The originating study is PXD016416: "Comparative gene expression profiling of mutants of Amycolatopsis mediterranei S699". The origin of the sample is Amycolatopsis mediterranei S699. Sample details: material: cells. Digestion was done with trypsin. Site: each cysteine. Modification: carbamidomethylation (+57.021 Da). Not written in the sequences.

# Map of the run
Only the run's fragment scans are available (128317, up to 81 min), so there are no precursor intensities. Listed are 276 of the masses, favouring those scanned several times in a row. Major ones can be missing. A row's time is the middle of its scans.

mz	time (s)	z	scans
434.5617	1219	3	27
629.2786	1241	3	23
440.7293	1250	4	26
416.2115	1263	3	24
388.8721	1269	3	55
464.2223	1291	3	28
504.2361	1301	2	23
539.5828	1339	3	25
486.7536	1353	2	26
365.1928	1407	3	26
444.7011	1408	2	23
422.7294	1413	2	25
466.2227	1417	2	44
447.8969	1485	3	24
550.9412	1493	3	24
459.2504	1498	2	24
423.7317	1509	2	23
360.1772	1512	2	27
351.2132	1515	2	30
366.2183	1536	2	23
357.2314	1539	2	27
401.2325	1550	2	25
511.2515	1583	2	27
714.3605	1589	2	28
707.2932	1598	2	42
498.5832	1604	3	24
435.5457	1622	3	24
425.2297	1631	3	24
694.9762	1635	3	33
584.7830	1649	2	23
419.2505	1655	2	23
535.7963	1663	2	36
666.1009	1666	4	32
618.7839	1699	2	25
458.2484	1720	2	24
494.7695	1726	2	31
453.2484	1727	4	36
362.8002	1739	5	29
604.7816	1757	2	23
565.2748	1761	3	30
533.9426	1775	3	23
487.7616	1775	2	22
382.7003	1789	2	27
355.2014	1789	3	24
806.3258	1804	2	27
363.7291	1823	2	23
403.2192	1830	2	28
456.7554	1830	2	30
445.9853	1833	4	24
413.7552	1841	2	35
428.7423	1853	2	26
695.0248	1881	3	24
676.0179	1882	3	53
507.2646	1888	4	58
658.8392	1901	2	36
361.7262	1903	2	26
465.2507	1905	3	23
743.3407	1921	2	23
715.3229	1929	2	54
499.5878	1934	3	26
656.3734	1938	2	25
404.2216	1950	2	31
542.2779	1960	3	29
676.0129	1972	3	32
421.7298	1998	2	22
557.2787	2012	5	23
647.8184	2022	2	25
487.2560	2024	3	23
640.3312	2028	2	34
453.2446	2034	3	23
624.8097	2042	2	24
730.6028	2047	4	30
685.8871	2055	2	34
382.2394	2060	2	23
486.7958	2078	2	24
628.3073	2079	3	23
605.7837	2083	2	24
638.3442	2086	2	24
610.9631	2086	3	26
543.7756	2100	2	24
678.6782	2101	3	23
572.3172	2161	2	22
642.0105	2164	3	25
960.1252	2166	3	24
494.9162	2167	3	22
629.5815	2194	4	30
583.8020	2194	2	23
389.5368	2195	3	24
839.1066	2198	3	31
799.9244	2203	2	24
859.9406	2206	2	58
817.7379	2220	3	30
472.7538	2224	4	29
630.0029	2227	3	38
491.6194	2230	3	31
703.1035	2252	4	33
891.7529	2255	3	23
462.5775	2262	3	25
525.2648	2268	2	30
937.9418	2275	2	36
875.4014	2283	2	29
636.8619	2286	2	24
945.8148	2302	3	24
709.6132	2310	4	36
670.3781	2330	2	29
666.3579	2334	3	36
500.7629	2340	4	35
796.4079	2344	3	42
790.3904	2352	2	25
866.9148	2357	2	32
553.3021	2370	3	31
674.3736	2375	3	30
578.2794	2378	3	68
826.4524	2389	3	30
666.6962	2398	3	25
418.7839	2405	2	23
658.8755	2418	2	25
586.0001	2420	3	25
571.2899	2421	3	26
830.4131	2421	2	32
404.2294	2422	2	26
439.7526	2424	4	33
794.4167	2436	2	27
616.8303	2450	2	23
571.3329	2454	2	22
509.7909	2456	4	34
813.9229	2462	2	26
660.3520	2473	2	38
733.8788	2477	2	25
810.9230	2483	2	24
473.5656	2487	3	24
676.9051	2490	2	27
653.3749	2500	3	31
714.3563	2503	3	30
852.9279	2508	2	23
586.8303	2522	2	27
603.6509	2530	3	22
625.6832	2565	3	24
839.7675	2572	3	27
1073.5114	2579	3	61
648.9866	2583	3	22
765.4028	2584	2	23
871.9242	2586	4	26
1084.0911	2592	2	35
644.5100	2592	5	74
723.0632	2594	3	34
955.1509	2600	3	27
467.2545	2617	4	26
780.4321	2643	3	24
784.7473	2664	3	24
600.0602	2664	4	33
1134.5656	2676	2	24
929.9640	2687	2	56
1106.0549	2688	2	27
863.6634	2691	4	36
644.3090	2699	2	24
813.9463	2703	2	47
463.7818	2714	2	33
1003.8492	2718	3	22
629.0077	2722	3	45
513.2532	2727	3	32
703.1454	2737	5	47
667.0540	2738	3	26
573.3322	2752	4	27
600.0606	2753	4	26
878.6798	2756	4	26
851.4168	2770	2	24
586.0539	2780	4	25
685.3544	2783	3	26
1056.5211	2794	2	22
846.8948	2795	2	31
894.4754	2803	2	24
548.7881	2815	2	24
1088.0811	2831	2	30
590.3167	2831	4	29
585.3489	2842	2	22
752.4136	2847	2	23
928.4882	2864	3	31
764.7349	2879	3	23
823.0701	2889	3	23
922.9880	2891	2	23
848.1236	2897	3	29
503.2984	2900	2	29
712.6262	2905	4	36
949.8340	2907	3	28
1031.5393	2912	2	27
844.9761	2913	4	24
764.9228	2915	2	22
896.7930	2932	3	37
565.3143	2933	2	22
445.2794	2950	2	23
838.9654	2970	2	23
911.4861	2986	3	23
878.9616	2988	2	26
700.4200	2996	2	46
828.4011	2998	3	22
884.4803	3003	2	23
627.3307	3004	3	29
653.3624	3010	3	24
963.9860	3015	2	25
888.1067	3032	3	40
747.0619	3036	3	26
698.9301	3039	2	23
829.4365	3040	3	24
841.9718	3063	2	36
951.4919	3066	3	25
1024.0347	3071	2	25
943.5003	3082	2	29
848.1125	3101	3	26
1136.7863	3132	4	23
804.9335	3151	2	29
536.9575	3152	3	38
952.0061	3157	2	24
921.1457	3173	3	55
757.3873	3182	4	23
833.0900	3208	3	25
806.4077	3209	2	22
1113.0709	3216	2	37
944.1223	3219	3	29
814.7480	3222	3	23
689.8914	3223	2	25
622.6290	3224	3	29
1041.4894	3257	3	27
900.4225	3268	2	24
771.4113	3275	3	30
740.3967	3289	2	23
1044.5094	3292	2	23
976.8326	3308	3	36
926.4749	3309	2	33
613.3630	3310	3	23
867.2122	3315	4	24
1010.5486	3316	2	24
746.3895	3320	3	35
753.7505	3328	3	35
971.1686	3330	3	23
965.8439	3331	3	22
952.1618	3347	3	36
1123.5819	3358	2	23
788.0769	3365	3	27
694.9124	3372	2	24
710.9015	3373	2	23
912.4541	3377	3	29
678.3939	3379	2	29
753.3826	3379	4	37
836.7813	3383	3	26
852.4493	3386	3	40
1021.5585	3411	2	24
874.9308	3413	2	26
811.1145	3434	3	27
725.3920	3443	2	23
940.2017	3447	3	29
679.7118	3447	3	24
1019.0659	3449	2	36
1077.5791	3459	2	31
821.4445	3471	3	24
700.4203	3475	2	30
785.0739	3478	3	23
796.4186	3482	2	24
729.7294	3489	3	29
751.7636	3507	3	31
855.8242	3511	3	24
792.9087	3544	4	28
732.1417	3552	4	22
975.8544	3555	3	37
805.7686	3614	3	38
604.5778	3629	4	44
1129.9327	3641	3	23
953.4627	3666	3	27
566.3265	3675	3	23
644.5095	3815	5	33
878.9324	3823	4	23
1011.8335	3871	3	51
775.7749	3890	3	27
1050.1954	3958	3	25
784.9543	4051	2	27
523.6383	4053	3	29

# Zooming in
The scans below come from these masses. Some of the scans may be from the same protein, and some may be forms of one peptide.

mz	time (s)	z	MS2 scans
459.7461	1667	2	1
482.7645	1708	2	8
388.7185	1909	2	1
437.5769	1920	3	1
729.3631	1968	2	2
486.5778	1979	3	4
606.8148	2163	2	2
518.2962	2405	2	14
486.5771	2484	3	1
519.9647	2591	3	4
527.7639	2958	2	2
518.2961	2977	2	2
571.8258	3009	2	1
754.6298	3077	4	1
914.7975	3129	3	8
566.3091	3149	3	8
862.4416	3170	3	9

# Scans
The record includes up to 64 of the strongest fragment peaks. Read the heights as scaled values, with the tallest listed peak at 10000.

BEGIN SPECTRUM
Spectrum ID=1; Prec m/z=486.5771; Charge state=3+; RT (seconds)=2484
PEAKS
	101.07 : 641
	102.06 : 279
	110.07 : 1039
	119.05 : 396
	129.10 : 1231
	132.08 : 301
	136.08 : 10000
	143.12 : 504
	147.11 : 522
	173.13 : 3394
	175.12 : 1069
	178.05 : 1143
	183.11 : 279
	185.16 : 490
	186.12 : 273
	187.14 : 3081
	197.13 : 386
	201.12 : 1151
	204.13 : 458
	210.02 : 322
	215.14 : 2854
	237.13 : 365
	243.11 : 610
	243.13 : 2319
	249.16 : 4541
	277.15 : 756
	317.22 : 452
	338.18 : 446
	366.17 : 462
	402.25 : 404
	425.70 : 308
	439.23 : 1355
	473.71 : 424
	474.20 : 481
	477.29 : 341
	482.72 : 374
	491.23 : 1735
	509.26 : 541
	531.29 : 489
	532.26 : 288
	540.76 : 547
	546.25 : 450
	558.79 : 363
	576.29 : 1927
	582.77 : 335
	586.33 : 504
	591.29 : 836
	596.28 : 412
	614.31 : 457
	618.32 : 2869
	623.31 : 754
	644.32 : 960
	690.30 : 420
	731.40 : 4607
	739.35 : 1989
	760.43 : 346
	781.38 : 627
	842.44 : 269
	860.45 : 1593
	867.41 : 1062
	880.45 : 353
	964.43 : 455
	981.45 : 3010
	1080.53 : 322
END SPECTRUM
Plausible peptides:
#1 YLTVNQYHTYR: 99%
Source protein: Cytochrome P450 (RAM_03150, A0A9R0NR61)
Ions assigned: 101.07: imm. Q; 110.07: imm. H; 136.08: imm. Y; 173.13: int. TV-CO; 175.12: y1; 183.11: int. TV-H2O; 201.12: int. TV; 243.11: int. NQ; 249.16: a2; 277.15: b2; 338.18: y2; 425.70: y6-NH3^2; 439.23: y3; 482.72: y7-NH3^2; 491.23: y7^2; 540.76: y8^2; 576.29: y4; 582.77: y9-NH3^2; 591.29: y9^2; 739.35: y5; 867.41: y6; 964.43: y7-NH3; 981.45: y7; 1080.53: y8
Further peaks fit a co-eluting peptide: TLEVHVHPDDLGK (3+, m/z 487.26): 147.11: y1; 204.13: y2; 215.14: b2; 317.22: y3; 644.32: y6; 781.38: y7; 880.45: y8

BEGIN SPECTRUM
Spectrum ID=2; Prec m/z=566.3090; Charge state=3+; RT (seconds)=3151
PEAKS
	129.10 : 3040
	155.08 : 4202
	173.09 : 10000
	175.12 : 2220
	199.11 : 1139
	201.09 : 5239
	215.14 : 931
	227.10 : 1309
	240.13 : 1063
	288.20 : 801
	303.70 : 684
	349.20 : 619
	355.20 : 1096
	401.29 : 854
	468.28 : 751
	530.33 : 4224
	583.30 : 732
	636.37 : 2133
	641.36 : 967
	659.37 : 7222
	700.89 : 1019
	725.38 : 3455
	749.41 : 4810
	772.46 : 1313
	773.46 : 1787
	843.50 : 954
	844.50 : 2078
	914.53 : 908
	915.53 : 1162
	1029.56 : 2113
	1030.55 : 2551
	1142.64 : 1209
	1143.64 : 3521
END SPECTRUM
Plausible peptides:
#1 AEPEKLDAAIEELLR: 99%
Source protein: Cytochrome P450 (RAM_03150, A0A9R0NR61)
Ions assigned: 173.09: a2; 175.12: y1; 199.11: int. EP-CO; 201.09: b2; 227.10: int. EP; 288.20: y2; 355.20: int. PEK; 401.29: y3; 468.28: int. PEKL; 530.33: y4; 583.30: int. PEKLD; 641.36: y5-H2O; 659.37: y5; 772.46: y6; 843.50: y7; 914.53: y8; 1029.56: y9; 1030.55: y9 M+1; 1142.64: y10

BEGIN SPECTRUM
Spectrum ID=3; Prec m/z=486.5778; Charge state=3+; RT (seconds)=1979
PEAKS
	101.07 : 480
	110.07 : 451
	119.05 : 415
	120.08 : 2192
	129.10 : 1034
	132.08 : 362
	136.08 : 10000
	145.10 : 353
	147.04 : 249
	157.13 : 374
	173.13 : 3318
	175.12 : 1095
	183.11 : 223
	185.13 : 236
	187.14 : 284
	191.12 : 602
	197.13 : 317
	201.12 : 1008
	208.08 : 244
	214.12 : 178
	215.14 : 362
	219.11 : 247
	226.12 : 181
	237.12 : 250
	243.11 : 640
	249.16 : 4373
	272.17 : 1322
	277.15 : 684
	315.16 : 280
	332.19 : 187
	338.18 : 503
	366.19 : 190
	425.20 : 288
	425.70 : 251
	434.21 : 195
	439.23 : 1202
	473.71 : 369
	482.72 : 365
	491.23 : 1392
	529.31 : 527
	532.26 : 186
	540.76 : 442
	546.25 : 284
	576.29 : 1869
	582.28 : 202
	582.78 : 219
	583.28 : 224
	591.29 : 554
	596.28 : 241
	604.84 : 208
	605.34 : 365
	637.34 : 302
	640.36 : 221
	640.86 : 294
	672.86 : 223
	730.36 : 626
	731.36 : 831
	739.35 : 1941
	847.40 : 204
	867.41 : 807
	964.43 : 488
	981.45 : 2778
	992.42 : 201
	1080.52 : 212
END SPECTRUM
The same precursor as scan 1, but 8 min earlier. Recurring here: that scan's y4, y5, y6, y7, y7^2, y8, y8^2 and y9^2.
Plausible peptides:
#1 YLTVNQYHTYR: 99%
Source protein: Cytochrome P450 (RAM_03150, A0A9R0NR61)
Ions assigned: 101.07: imm. Q; 110.07: imm. H; 136.08: imm. Y; 173.13: int. TV-CO; 175.12: y1; 183.11: int. TV-H2O; 187.14: int. LT-CO; 197.13: int. LT-H2O; 201.12: int. TV; 214.12: int. VN; 215.14: int. LT; 243.11: int. NQ; 249.16: a2; 277.15: b2; 315.16: int. TVN; 338.18: y2; 425.20: y6-H2O^2; 425.70: y6-NH3^2; 434.21: y6^2; 439.23: y3; 482.72: y7-NH3^2; 491.23: y7^2; 532.26: y8-NH3^2; 540.76: y8^2; 576.29: y4; 582.28: y9-H2O^2; 582.78: y9-NH3^2; 583.28: y9-NH3^2 M+1; 591.29: y9^2; 739.35: y5; 867.41: y6; 964.43: y7-NH3; 981.45: y7; 1080.52: y8

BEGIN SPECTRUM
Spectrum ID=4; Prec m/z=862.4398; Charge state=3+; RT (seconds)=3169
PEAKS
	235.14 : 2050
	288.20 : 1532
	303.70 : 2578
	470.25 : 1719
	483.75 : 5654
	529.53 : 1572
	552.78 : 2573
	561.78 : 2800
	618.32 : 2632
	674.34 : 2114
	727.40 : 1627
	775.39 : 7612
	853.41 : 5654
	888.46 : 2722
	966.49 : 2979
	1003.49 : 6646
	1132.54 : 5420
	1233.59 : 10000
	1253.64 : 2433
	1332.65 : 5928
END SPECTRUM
Plausible peptides:
#1 QRPQDDLISSLVTEDLTQEELR: 90%
Source protein: Cytochrome P450 (RAM_03150, A0A9R0NR61)
Ions assigned: 288.20: y2; 483.75: b8^2; 561.78: b10-H2O^2; 618.32: b11-H2O^2; 674.34: y5; 727.40: b13^2; 775.39: y6; 853.41: b7; 888.46: y7; 966.49: b8; 1003.49: y8; 1132.54: y9; 1233.59: y10; 1253.64: b11; 1332.65: y11

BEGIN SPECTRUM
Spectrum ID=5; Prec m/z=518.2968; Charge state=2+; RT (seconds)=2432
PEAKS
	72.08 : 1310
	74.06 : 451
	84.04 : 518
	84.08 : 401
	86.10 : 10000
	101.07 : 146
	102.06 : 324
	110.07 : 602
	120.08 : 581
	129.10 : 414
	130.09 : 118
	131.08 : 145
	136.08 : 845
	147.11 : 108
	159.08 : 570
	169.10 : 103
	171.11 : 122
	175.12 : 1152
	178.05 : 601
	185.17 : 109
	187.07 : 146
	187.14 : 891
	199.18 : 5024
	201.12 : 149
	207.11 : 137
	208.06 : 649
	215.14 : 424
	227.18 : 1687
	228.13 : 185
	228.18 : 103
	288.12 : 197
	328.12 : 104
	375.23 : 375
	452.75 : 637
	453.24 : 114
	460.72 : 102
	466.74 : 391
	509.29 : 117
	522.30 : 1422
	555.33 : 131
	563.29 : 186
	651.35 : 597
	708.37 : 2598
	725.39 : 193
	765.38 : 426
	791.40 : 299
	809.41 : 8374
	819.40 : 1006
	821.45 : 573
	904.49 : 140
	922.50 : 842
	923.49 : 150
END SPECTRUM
Plausible peptides:
#1 LLTGEFTVR: 99%
Source protein: Cytochrome P450 (RAM_03150, A0A9R0NR61)
Ions assigned: 72.08: imm. V; 74.06: imm. T; 84.04: imm. E-H2O; 86.10: imm. L/I; 102.06: imm. E; 120.08: imm. F; 131.08: int. TG-CO; 159.08: int. TG; 175.12: y1; 187.07: int. GE; 187.14: int. LT-CO; 199.18: a2; 201.12: int. TV; 215.14: int. LT; 227.18: b2; 288.12: int. TGE; 375.23: y3; 452.75: y8-H2O^2; 453.24: y8-NH3^2; 509.29: p-H2O^2; 522.30: y4; 651.35: y5; 708.37: y6; 791.40: y7-H2O; 809.41: y7; 904.49: y8-H2O; 922.50: y8

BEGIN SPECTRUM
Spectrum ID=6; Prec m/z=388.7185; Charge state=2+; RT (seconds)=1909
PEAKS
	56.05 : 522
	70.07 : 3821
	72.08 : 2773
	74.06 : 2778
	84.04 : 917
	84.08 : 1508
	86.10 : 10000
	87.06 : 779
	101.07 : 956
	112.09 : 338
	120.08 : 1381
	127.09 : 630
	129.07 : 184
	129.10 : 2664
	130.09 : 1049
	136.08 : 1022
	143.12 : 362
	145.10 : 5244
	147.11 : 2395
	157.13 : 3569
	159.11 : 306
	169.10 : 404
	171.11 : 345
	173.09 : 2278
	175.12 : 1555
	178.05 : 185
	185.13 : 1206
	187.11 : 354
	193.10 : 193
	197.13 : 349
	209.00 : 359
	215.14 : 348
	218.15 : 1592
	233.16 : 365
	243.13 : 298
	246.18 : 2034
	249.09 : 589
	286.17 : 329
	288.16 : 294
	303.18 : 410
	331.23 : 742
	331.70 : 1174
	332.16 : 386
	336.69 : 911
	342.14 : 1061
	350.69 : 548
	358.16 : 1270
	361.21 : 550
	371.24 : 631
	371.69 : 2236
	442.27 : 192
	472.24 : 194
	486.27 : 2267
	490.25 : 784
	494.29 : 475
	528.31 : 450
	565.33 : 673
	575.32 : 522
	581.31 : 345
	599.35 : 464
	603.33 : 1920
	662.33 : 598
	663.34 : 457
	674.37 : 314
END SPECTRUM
Plausible peptides:
#1 TALEDVK with an M+1 precursor: 90%
Source protein: Cytochrome P450 (RAM_03150, A0A9R0NR61)
Ions assigned: 72.08: imm. V; 74.06: a1; 84.04: imm. E-H2O; 84.08: imm. K-NH3; 86.10: imm. L/I; 129.10: y1-H2O; 130.09: y1-NH3; 145.10: a2; 147.11: y1; 157.13: int. AL-CO; 173.09: b2; 185.13: int. AL; 215.14: int. LE-CO; 243.13: int. LE; 246.18: y2; 286.17: b3; 358.16: int. LED; 361.21: y3; 472.24: y4-H2O; 490.25: y4; 603.33: y5; 674.37: y6

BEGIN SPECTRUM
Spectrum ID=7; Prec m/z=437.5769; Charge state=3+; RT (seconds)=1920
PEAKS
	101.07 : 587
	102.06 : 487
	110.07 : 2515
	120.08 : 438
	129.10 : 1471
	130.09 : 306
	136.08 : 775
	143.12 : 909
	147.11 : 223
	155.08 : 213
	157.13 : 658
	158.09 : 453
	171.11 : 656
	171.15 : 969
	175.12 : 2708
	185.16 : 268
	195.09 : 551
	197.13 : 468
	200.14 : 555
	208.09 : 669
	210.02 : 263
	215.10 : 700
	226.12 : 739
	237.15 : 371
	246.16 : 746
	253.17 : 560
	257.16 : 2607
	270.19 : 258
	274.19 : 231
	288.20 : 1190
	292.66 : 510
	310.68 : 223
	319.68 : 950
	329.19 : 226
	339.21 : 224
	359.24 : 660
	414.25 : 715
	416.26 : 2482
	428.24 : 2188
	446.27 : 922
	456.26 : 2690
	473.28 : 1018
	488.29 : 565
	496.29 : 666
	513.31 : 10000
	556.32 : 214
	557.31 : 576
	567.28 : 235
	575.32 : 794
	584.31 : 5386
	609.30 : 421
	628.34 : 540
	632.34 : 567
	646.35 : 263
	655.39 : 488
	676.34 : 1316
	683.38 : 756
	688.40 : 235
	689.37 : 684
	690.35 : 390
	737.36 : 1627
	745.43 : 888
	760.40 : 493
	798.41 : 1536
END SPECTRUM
Plausible peptides:
#1 LRADQVDPGAIR: 99%
Source protein: L-cysteine:1D-myo-inositol 2-amino-2-deoxy-alpha-D-glucopyranoside ligase (mshC, A0A9R0NZE4)
Ions assigned: 101.07: imm. Q; 155.08: int. PG; 158.09: y1-NH3; 175.12: y1; 215.10: int. VD; 226.12: int. PGA; 253.17: b2-NH3; 257.16: y5^2; 270.19: b2; 288.20: y2; 292.66: b5^2; 359.24: y3; 416.26: y4; 428.24: y8^2; 456.26: b4; 496.29: y5-NH3; 513.31: y5; 556.32: a5; 584.31: b5; 628.34: y6; 655.39: a6; 683.38: b6; 798.41: b7

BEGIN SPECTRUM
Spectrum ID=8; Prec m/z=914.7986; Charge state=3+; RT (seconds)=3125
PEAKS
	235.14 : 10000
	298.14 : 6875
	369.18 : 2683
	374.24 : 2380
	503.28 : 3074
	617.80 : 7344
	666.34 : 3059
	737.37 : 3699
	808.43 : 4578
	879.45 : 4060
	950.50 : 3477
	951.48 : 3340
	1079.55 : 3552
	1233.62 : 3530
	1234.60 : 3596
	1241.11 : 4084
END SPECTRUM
Plausible peptides:
#1 YVPAVTLLHDAEADPAEAAAAYEVAGK: 90%
Source protein: Cytochrome P450 (RAM_03150, A0A9R0NR61)
Ions assigned: 235.14: a2; 298.14: int. PAE; 369.18: int. PAEA; 374.24: y4; 503.28: y5; 666.34: y6; 737.37: y7; 808.43: y8; 879.45: y9; 950.50: y10; 1079.55: y11; 1234.60: b24^2

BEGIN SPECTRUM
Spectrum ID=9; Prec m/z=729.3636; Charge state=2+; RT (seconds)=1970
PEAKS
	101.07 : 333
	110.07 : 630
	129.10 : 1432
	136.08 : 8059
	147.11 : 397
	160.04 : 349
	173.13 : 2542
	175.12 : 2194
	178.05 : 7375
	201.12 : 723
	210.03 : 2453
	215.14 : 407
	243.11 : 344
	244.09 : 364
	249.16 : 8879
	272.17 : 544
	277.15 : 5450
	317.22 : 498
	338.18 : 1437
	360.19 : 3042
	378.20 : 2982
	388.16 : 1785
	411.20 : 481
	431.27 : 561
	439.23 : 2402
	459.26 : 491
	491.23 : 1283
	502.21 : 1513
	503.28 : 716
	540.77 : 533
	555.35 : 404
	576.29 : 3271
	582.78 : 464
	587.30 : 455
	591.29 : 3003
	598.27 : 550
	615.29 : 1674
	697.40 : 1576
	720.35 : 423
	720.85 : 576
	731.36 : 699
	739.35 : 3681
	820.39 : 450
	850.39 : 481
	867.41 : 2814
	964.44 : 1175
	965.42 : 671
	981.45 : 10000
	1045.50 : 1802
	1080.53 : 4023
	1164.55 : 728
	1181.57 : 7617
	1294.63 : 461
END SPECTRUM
Same neutral mass as scan 3, in a different charge state and at about the same time. Recurring here: that scan's y4, y5, y6, y7, y7^2, y8, y8^2 and y9^2.
Plausible peptides:
#1 YLTVNQYHTYR: 99%
Source protein: Cytochrome P450 (RAM_03150, A0A9R0NR61)
Ions assigned: 101.07: imm. Q; 110.07: imm. H; 136.08: imm. Y; 173.13: int. TV-CO; 175.12: y1; 201.12: int. TV; 215.14: int. LT; 243.11: int. NQ; 249.16: a2; 277.15: b2; 338.18: y2; 360.19: b3-H2O; 378.20: b3; 439.23: y3; 459.26: b4-H2O; 491.23: y7^2; 540.77: y8^2; 576.29: y4; 582.78: y9-NH3^2; 591.29: y9^2; 720.35: p-H2O^2; 720.85: p-NH3^2; 739.35: y5; 850.39: y6-NH3; 867.41: y6; 964.44: y7-NH3; 981.45: y7; 1080.53: y8; 1164.55: y9-NH3; 1181.57: y9

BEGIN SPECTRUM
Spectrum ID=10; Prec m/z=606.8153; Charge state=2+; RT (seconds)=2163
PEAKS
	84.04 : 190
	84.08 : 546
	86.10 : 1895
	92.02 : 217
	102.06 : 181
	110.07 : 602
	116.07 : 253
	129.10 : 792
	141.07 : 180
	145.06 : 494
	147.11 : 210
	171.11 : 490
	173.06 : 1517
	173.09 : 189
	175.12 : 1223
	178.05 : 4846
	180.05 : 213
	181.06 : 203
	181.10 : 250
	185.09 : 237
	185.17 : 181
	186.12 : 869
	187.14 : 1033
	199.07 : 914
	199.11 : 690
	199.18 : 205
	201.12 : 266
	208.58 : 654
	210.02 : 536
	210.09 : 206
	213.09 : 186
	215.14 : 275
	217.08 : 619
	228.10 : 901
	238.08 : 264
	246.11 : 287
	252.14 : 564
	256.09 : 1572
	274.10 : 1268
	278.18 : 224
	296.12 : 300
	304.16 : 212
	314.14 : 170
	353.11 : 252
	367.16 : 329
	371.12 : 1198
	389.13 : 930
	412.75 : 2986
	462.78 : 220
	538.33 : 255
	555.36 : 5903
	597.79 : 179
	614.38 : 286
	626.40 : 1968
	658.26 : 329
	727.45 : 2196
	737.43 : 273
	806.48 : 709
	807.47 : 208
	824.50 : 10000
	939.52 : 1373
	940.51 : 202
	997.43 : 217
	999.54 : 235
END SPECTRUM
Plausible peptides:
#1 DGTDPTAPGLIR: 99%
Source protein: L-cysteine:1D-myo-inositol 2-amino-2-deoxy-alpha-D-glucopyranoside ligase (mshC, A0A9R0NZE4)
Ions assigned: 86.10: imm. L/I; 145.06: a2; 171.11: int. GL; 173.06: b2; 173.09: int. TA; 175.12: y1; 181.10: int. PT-H2O; 185.09: int. DP-CO; 199.07: int. TD-H2O; 199.11: int. PT; 213.09: int. DP; 217.08: int. TD; 246.11: a3; 256.09: b3-H2O; 274.10: b3; 296.12: int. TDP-H2O; 314.14: int. TDP; 371.12: b4-H2O; 389.13: b4; 412.75: y8^2; 538.33: y5-NH3; 555.36: y5; 626.40: y6; 658.26: b7; 727.45: y7; 806.48: y8-H2O; 807.47: y8-NH3; 824.50: y8; 939.52: y9

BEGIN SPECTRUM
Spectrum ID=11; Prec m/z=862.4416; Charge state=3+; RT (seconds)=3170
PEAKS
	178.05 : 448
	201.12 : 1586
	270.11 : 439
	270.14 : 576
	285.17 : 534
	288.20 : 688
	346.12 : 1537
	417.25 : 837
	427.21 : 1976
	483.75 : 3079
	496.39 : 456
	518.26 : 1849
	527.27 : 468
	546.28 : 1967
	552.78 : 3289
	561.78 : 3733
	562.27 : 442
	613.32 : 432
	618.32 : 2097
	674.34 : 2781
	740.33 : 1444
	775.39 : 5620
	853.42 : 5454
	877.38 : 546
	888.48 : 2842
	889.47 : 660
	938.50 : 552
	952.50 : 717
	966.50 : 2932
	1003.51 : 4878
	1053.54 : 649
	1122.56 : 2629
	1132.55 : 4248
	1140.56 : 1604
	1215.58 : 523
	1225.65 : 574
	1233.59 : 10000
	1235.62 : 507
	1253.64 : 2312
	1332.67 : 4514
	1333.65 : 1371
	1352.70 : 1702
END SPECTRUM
Same precursor as scan 4 and at about the same time. Recurring here: that scan's b11, y2, y5, y6, y8, y9, y10 and y11.
Plausible peptides:
#1 QRPQDDLISSLVTEDLTQEELR: 99%
Source protein: Cytochrome P450 (RAM_03150, A0A9R0NR61)
Ions assigned: 201.12: int. IS; 285.17: b2; 288.20: y2; 346.12: int. TED; 417.25: y3; 427.21: b7^2; 483.75: b8^2; 518.26: b9-H2O^2; 527.27: b9^2; 546.28: y4; 561.78: b10-H2O^2; 562.27: b10-NH3^2; 618.32: b11-H2O^2; 674.34: y5; 740.33: b6; 775.39: y6; 853.42: b7; 888.48: y7; 938.50: a8; 966.50: b8; 1003.51: y8; 1053.54: b9; 1122.56: b10-H2O; 1132.55: y9; 1140.56: b10; 1215.58: y10-H2O; 1225.65: a11; 1233.59: y10; 1235.62: b11-H2O; 1253.64: b11; 1332.67: y11; 1352.70: b12

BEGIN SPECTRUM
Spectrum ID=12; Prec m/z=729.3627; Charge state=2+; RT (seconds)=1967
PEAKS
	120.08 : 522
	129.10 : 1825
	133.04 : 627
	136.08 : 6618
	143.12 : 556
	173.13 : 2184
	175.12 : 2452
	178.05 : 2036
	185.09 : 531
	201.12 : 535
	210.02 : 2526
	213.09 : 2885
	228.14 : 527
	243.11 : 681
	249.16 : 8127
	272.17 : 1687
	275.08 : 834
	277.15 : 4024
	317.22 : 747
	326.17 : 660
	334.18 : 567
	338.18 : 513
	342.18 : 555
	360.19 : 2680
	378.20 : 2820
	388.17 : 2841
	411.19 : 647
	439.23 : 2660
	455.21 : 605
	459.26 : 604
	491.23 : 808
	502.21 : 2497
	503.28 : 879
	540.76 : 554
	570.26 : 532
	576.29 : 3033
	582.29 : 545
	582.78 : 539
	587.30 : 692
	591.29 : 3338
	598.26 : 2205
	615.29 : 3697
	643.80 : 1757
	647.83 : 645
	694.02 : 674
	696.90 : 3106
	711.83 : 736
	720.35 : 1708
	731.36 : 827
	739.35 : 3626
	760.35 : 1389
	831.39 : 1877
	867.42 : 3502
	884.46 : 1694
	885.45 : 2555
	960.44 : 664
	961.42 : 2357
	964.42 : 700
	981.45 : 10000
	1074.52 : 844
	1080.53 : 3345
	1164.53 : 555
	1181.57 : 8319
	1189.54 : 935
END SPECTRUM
The same neutral mass as scan 3, in a different charge state and at about the same time. Shared peaks include that scan's y4, y5, y6, y7, y7^2, y8, y8^2 and y9^2.
Plausible peptides:
#1 YLTVNQYHTYR: 99%
Source protein: Cytochrome P450 (RAM_03150, A0A9R0NR61)
Ions assigned: 136.08: imm. Y; 173.13: int. TV-CO; 175.12: y1; 201.12: int. TV; 243.11: int. NQ; 249.16: a2; 277.15: b2; 338.18: y2; 342.18: int. VNQ; 360.19: b3-H2O; 378.20: b3; 439.23: y3; 459.26: b4-H2O; 491.23: y7^2; 540.76: y8^2; 576.29: y4; 582.29: y9-H2O^2; 582.78: y9-NH3^2; 591.29: y9^2; 647.83: y10^2; 739.35: y5; 867.42: y6; 964.42: y7-NH3; 981.45: y7; 1080.53: y8; 1164.53: y9-NH3; 1181.57: y9

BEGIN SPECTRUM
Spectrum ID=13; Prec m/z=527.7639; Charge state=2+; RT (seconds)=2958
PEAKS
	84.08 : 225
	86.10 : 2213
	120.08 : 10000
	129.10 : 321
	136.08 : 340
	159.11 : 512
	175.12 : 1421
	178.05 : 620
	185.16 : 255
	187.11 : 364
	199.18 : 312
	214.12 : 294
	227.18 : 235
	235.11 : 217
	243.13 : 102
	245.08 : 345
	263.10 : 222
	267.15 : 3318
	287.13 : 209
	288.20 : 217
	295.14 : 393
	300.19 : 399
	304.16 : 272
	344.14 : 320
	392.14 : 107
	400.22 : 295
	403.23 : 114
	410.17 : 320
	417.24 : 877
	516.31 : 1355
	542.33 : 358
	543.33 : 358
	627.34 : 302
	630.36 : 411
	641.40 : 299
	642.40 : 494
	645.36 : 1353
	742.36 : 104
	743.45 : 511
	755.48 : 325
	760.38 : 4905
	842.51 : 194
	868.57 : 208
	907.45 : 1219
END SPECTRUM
Plausible peptides:
#1 FFDEVIER: 99%
Source protein: Cytochrome P450 (RAM_03150, A0A9R0NR61)
Ions assigned: 86.10: imm. L/I; 120.08: imm. F; 175.12: y1; 235.11: int. FD-CO; 243.13: int. IE; 245.08: int. DE; 263.10: int. FD; 267.15: a2; 287.13: y2-NH3; 295.14: b2; 304.16: y2; 344.14: int. DEV; 392.14: int. FDE; 400.22: y3-NH3; 410.17: b3; 417.24: y3; 516.31: y4; 627.34: y5-H2O; 645.36: y5; 742.36: y6-H2O; 760.38: y6; 907.45: y7

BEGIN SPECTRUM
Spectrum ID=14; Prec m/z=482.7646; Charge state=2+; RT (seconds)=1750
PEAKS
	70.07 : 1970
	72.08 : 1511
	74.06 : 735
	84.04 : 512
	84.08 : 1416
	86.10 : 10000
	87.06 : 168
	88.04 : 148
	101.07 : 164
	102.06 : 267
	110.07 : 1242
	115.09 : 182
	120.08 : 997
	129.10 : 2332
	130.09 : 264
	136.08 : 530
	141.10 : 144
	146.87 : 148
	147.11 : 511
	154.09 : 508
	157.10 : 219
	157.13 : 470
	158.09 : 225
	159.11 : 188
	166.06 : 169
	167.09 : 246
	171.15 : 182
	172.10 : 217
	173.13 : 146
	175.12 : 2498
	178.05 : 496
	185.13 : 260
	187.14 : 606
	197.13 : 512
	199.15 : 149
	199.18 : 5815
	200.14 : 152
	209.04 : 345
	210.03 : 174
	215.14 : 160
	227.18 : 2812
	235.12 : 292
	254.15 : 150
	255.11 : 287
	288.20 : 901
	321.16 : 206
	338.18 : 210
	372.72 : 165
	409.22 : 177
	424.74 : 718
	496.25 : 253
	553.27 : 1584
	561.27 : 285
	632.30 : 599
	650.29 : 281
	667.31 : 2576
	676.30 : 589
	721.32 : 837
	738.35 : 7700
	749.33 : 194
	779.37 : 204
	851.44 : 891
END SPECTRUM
Plausible peptides:
#1 LLANGSAYR: 99%
Source protein: L-cysteine:1D-myo-inositol 2-amino-2-deoxy-alpha-D-glucopyranoside ligase (mshC, A0A9R0NZE4)
Ions assigned: 86.10: imm. L/I; 87.06: imm. N; 136.08: imm. Y; 157.13: int. LA-CO; 158.09: y1-NH3; 175.12: y1; 185.13: int. LA; 199.18: a2; 227.18: b2; 321.16: y2-NH3; 338.18: y2; 409.22: y3; 496.25: y4; 553.27: y5; 650.29: y6-NH3; 667.31: y6; 721.32: y7-NH3; 738.35: y7; 851.44: y8

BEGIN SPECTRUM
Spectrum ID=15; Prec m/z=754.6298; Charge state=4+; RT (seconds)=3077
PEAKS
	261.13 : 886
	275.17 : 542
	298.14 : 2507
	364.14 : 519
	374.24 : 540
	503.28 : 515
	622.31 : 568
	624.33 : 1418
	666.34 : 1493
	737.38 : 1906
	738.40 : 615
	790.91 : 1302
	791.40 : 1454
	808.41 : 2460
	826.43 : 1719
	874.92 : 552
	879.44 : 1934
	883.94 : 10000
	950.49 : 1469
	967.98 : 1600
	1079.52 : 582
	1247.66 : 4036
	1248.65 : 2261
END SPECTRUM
Plausible peptides:
#1 DRYVPAVTLLHDAEADPAEAAAAYEVAGK with an M+2 precursor: 90%
Source protein: Cytochrome P450 (RAM_03150, A0A9R0NR61)
Ions assigned: 275.17: y3; 298.14: int. PAE; 374.24: y4; 503.28: y5; 666.34: y6; 737.38: y7; 790.91: b14^2; 791.40: y8-NH3; 808.41: y8; 826.43: b15^2; 874.92: b16-H2O^2; 879.44: y9; 883.94: b16^2; 950.49: y10; 967.98: b18^2; 1079.52: y11; 1247.66: b11-H2O; 1248.65: b11-NH3

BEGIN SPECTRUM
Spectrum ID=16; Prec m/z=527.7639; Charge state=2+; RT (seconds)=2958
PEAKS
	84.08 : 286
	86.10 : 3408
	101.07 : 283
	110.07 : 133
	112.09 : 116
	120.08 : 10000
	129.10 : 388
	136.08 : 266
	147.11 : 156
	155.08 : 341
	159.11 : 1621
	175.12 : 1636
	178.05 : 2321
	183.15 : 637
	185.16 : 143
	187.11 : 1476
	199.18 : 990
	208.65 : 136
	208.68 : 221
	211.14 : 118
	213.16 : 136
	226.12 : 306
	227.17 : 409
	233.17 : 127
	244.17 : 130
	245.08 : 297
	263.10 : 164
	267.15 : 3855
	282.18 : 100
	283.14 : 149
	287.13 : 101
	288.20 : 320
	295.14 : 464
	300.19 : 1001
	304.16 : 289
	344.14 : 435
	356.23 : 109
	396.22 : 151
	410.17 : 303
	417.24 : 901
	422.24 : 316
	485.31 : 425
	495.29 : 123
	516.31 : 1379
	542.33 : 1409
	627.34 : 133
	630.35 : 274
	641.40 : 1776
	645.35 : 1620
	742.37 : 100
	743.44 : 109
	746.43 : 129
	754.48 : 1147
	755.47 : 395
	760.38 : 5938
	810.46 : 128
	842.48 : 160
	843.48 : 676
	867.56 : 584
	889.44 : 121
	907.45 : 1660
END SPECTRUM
Same precursor as scan 13 and at about the same time. The peaks in common include scan 13's b3, y1, y2, y3, y4, y5, y6 and y7.
Plausible peptides:
#1 FFDEVIER: 99%
Source protein: Cytochrome P450 (RAM_03150, A0A9R0NR61)
Ions assigned: 86.10: imm. L/I; 112.09: imm. R-NH3; 120.08: imm. F; 175.12: y1; 185.16: int. VI-CO; 213.16: int. VI; 245.08: int. DE; 263.10: int. FD; 267.15: a2; 287.13: y2-NH3; 295.14: b2; 304.16: y2; 344.14: int. DEV; 410.17: b3; 417.24: y3; 516.31: y4; 627.34: y5-H2O; 645.35: y5; 742.37: y6-H2O; 760.38: y6; 889.44: y7-H2O; 907.45: y7
Further peaks fit a co-eluting peptide: SVIIVGPQLK (2+, m/z 527.34): 147.11: y1; 187.11: b2; 300.19: b3; 485.31: y4; 542.33: y5; 641.40: y6; 754.48: y7; 867.56: y8

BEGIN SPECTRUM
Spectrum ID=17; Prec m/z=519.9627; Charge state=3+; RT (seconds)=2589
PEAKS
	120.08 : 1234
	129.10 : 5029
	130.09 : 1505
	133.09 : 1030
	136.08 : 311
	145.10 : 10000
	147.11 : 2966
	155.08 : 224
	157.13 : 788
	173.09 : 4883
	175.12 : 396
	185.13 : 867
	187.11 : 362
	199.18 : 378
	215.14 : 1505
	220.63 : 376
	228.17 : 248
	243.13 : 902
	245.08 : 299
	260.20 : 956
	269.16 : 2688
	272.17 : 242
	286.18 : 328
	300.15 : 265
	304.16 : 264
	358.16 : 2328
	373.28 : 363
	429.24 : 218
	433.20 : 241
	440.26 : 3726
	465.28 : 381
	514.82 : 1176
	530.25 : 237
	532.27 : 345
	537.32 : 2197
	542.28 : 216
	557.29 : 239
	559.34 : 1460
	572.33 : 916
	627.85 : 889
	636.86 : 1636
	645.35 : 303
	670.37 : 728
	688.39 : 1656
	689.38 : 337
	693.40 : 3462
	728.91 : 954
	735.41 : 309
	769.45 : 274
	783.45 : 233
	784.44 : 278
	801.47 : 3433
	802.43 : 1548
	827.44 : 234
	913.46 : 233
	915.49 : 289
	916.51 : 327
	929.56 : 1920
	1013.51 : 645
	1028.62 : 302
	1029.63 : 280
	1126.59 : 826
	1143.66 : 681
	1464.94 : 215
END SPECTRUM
Plausible peptides:
#1 TALEDVKLEGELIK: 99%
Source protein: Cytochrome P450 (RAM_03150, A0A9R0NR61)
Ions assigned: 129.10: y1-H2O; 130.09: y1-NH3; 145.10: a2; 147.11: y1; 155.08: b2-H2O; 157.13: int. AL-CO; 173.09: b2; 185.13: int. AL; 215.14: int. LE-CO; 228.17: int. VK; 243.13: int. LE; 245.08: int. ED; 260.20: y2; 286.18: b3; 300.15: int. LEG; 358.16: int. LED; 373.28: y3; 465.28: y8^2; 514.82: y9^2; 530.25: b5; 559.34: y5; 572.33: y10^2; 627.85: y11-H2O^2; 636.86: y11^2; 670.37: y6-H2O; 688.39: y6; 693.40: y12^2; 728.91: y13^2; 783.45: y7-H2O; 784.44: y7-NH3; 801.47: y7; 929.56: y8; 1143.66: y10

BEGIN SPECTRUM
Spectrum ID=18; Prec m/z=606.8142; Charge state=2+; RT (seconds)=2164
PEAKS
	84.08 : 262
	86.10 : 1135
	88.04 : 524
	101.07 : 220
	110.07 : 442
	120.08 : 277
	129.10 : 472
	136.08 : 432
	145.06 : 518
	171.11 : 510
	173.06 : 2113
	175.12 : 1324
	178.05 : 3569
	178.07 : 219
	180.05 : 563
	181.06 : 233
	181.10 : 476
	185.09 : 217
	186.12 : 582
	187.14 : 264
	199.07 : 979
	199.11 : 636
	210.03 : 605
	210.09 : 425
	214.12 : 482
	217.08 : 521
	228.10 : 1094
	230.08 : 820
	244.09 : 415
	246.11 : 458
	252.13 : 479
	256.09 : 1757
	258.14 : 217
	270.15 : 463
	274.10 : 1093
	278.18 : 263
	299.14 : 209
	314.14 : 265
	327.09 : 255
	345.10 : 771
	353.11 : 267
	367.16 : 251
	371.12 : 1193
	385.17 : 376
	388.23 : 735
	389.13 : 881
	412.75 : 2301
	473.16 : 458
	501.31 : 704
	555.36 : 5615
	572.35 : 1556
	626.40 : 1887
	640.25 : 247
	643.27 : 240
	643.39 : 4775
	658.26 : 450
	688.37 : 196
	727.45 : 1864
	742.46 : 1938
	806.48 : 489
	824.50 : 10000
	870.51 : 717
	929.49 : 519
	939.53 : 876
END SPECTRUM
The same precursor as scan 10 and at about the same time. Recurring here: scan 10's b7, y1, y5, y6, y7, y8, y8^2 and y9.
Plausible peptides:
#1 DGTDPTAPGLIR: 99%
Source protein: L-cysteine:1D-myo-inositol 2-amino-2-deoxy-alpha-D-glucopyranoside ligase (mshC, A0A9R0NZE4)
Ions assigned: 86.10: imm. L/I; 88.04: a1; 145.06: a2; 171.11: int. GL; 173.06: b2; 175.12: y1; 181.10: int. PT-H2O; 199.07: int. TD-H2O; 199.11: int. PT; 217.08: int. TD; 246.11: a3; 252.13: int. PTA-H2O; 256.09: b3-H2O; 270.15: int. PTA; 274.10: b3; 314.14: int. TDP; 371.12: b4-H2O; 385.17: int. DPTA; 389.13: b4; 412.75: y8^2; 555.36: y5; 626.40: y6; 640.25: b7-H2O; 658.26: b7; 727.45: y7; 806.48: y8-H2O; 824.50: y8; 939.53: y9
Further peaks fit a co-eluting peptide: DGGDQVAALAAAR (2+, m/z 607.81): 230.08: b3; 345.10: b4; 388.23: y4; 473.16: b5; 501.31: y5; 572.35: y6; 643.27: b7; 643.39: y7; 742.46: y8; 870.51: y9

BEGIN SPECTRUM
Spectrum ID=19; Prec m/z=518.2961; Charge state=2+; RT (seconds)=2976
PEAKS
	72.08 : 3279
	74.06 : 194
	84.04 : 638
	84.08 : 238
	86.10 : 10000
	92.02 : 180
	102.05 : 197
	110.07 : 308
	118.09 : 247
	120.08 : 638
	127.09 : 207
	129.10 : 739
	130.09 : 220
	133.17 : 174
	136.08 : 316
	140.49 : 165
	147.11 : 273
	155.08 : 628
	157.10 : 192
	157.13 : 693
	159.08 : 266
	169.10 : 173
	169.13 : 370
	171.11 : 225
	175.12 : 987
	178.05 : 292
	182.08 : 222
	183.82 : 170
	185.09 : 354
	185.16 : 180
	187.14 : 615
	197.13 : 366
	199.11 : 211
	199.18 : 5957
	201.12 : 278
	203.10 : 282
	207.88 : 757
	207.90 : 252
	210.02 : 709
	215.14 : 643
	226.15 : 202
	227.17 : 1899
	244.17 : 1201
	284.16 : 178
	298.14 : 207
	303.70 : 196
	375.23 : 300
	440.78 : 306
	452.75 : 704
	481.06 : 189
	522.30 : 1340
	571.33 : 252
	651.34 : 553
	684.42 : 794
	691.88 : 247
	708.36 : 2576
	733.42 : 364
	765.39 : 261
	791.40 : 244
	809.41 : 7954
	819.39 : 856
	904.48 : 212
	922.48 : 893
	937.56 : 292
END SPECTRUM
The same precursor as scan 5, but 9 min later. Shared peaks include that scan's b2, y1, y3, y4, y5, y6 and y7.
Plausible peptides:
#1 LLTGEFTVR: 99%
Source protein: Cytochrome P450 (RAM_03150, A0A9R0NR61)
Ions assigned: 72.08: imm. V; 74.06: imm. T; 84.04: imm. E-H2O; 86.10: imm. L/I; 102.05: imm. E; 120.08: imm. F; 159.08: int. TG; 175.12: y1; 187.14: int. LT-CO; 197.13: int. LT-H2O; 199.18: a2; 201.12: int. TV; 215.14: int. LT; 227.17: b2; 375.23: y3; 452.75: y8-H2O^2; 522.30: y4; 651.34: y5; 708.36: y6; 791.40: y7-H2O; 809.41: y7; 904.48: y8-H2O

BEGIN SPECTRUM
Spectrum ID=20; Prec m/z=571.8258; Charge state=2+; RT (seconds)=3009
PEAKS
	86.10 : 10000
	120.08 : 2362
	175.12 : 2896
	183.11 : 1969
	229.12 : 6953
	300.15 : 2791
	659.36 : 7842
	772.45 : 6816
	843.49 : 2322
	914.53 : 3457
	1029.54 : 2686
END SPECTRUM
Compared with scan 2, this peptide measures about 554.27 Da lighter. Shared peaks include that scan's y1, y5, y6, y7 and y8.
Plausible peptides:
#1 LDAAIEELLR: 99%
Source protein: Cytochrome P450 (RAM_03150, A0A9R0NR61)
Ions assigned: 86.10: imm. L/I; 175.12: y1; 229.12: b2; 300.15: b3; 659.36: y5; 772.45: y6; 843.49: y7; 914.53: y8

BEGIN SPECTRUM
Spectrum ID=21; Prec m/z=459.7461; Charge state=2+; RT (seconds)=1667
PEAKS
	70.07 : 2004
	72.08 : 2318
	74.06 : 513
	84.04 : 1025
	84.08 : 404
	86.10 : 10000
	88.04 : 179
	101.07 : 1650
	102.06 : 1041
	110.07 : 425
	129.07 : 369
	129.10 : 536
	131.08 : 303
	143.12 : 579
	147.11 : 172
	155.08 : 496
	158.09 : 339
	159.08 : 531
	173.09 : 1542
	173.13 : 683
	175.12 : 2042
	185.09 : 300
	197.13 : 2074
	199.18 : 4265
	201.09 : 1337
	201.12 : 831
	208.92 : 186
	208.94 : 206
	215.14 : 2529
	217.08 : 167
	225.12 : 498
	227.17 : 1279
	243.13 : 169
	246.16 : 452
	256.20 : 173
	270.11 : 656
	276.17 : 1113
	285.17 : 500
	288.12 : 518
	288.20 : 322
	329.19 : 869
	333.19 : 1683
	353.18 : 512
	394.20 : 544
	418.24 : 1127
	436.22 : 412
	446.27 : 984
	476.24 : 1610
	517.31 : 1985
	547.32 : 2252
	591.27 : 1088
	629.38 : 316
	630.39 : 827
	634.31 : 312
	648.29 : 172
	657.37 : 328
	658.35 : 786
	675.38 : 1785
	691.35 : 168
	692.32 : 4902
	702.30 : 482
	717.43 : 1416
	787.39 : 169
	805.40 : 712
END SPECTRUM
Plausible peptides:
#1 LLTDAETR: 90%
Source protein: L-cysteine:1D-myo-inositol 2-amino-2-deoxy-alpha-D-glucopyranoside ligase (mshC, A0A9R0NZE4)
Ions assigned: 74.06: imm. T; 84.04: imm. E-H2O; 86.10: imm. L/I; 88.04: imm. D; 102.06: imm. E; 158.09: y1-NH3; 175.12: y1; 199.18: a2; 227.17: b2; 276.17: y2; 394.20: y7-H2O^2; 476.24: y4; 591.27: y5; 692.32: y6; 787.39: y7-H2O; 805.40: y7
Further peaks fit a co-eluting peptide: AESIVTAAR (2+, m/z 459.26): 201.09: b2; 246.16: y2; 288.12: b3; 418.24: y4; 517.31: y5; 630.39: y6

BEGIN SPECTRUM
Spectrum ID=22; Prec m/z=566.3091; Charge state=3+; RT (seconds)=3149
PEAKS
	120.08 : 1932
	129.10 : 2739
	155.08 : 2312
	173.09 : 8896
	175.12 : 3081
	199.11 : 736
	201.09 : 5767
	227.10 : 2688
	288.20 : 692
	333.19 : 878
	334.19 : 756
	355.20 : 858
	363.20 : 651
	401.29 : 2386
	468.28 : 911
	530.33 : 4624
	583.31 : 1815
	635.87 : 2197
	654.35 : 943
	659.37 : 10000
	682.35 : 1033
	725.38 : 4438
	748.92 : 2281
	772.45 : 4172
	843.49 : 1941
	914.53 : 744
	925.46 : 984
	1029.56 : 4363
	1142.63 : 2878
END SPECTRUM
Same precursor as scan 2 and at about the same time. The peaks in common include that scan's y3, y4, y5, y6, y7, y8, y9 and y10.
Plausible peptides:
#1 AEPEKLDAAIEELLR: 99%
Source protein: Cytochrome P450 (RAM_03150, A0A9R0NR61)
Ions assigned: 173.09: a2; 175.12: y1; 199.11: int. EP-CO; 201.09: b2; 227.10: int. EP; 288.20: y2; 355.20: int. PEK; 401.29: y3; 468.28: int. PEKL; 530.33: y4; 635.87: y11^2; 654.35: int. PEKLDA; 659.37: y5; 748.92: y13^2; 772.45: y6; 843.49: y7; 914.53: y8; 925.46: b9; 1029.56: y9; 1142.63: y10

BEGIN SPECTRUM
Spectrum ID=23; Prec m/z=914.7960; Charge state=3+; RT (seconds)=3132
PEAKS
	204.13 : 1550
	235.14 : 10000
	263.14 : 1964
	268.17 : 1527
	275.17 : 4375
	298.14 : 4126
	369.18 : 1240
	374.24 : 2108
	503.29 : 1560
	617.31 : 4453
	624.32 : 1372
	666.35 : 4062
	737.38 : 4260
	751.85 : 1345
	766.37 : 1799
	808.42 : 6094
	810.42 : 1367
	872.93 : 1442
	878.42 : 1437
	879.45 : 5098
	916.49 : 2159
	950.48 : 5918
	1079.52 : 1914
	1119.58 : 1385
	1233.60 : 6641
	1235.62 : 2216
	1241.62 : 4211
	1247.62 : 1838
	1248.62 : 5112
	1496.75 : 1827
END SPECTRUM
The same precursor as scan 8 and at about the same time. The peaks in common include that scan's y4, y5, y6, y7, y8, y9 and y10.
Plausible peptides:
#1 YVPAVTLLHDAEADPAEAAAAYEVAGK: 90%
Source protein: Cytochrome P450 (RAM_03150, A0A9R0NR61)
Ions assigned: 204.13: y2; 235.14: a2; 263.14: b2; 268.17: int. VPA; 275.17: y3; 298.14: int. PAE; 369.18: int. PAEA; 374.24: y4; 503.29: y5; 624.32: y13^2; 666.35: y6; 737.38: y7; 808.42: y8; 879.45: y9; 950.48: y10; 1079.52: y11; 1247.62: y13

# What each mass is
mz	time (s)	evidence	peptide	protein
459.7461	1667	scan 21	LLTDAETR	mshC
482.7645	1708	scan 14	LLANGSAYR	mshC
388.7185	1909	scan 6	TALEDVK with an M+1 precursor	Cytochrome P450 (A0A9R0NR61)
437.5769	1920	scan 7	LRADQVDPGAIR	mshC
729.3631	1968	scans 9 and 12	YLTVNQYHTYR	Cytochrome P450 (A0A9R0NR61)
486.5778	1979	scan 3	YLTVNQYHTYR	Cytochrome P450 (A0A9R0NR61)
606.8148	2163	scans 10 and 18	DGTDPTAPGLIR	mshC
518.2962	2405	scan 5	LLTGEFTVR	Cytochrome P450 (A0A9R0NR61)
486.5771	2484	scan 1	YLTVNQYHTYR	Cytochrome P450 (A0A9R0NR61)
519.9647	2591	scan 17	TALEDVKLEGELIK	Cytochrome P450 (A0A9R0NR61)
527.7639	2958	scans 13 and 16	FFDEVIER	Cytochrome P450 (A0A9R0NR61)
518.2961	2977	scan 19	LLTGEFTVR	Cytochrome P450 (A0A9R0NR61)
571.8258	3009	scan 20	LDAAIEELLR	Cytochrome P450 (A0A9R0NR61)
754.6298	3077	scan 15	DRYVPAVTLLHDAEADPAEAAAAYEVAGK with an M+2 precursor	Cytochrome P450 (A0A9R0NR61)
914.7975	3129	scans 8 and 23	YVPAVTLLHDAEADPAEAAAAYEVAGK	Cytochrome P450 (A0A9R0NR61)
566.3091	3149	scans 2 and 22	AEPEKLDAAIEELLR	Cytochrome P450 (A0A9R0NR61)
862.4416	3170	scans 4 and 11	QRPQDDLISSLVTEDLTQEELR	Cytochrome P450 (A0A9R0NR61)

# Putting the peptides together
- Scans 1, 2, 3, 4, 5, 6, 8, 9, 11, 12, 13, 15, 16, 17, 19, 20, 22 and 23: 10 peptides of Cytochrome P450 (RAM_03150, A0A9R0NR61). These scans cover residues 103-111, 165-201, 204-225 and 262-301 of its 396 residues.
- Scans 7, 10, 14, 18 and 21: 4 peptides of L-cysteine:1D-myo-inositol 2-amino-2-deoxy-alpha-D-glucopyranoside ligase (mshC, A0A9R0NZE4). These scans cover residues 143-151, 303-314, 332-339 and 390-401 of its 412 residues.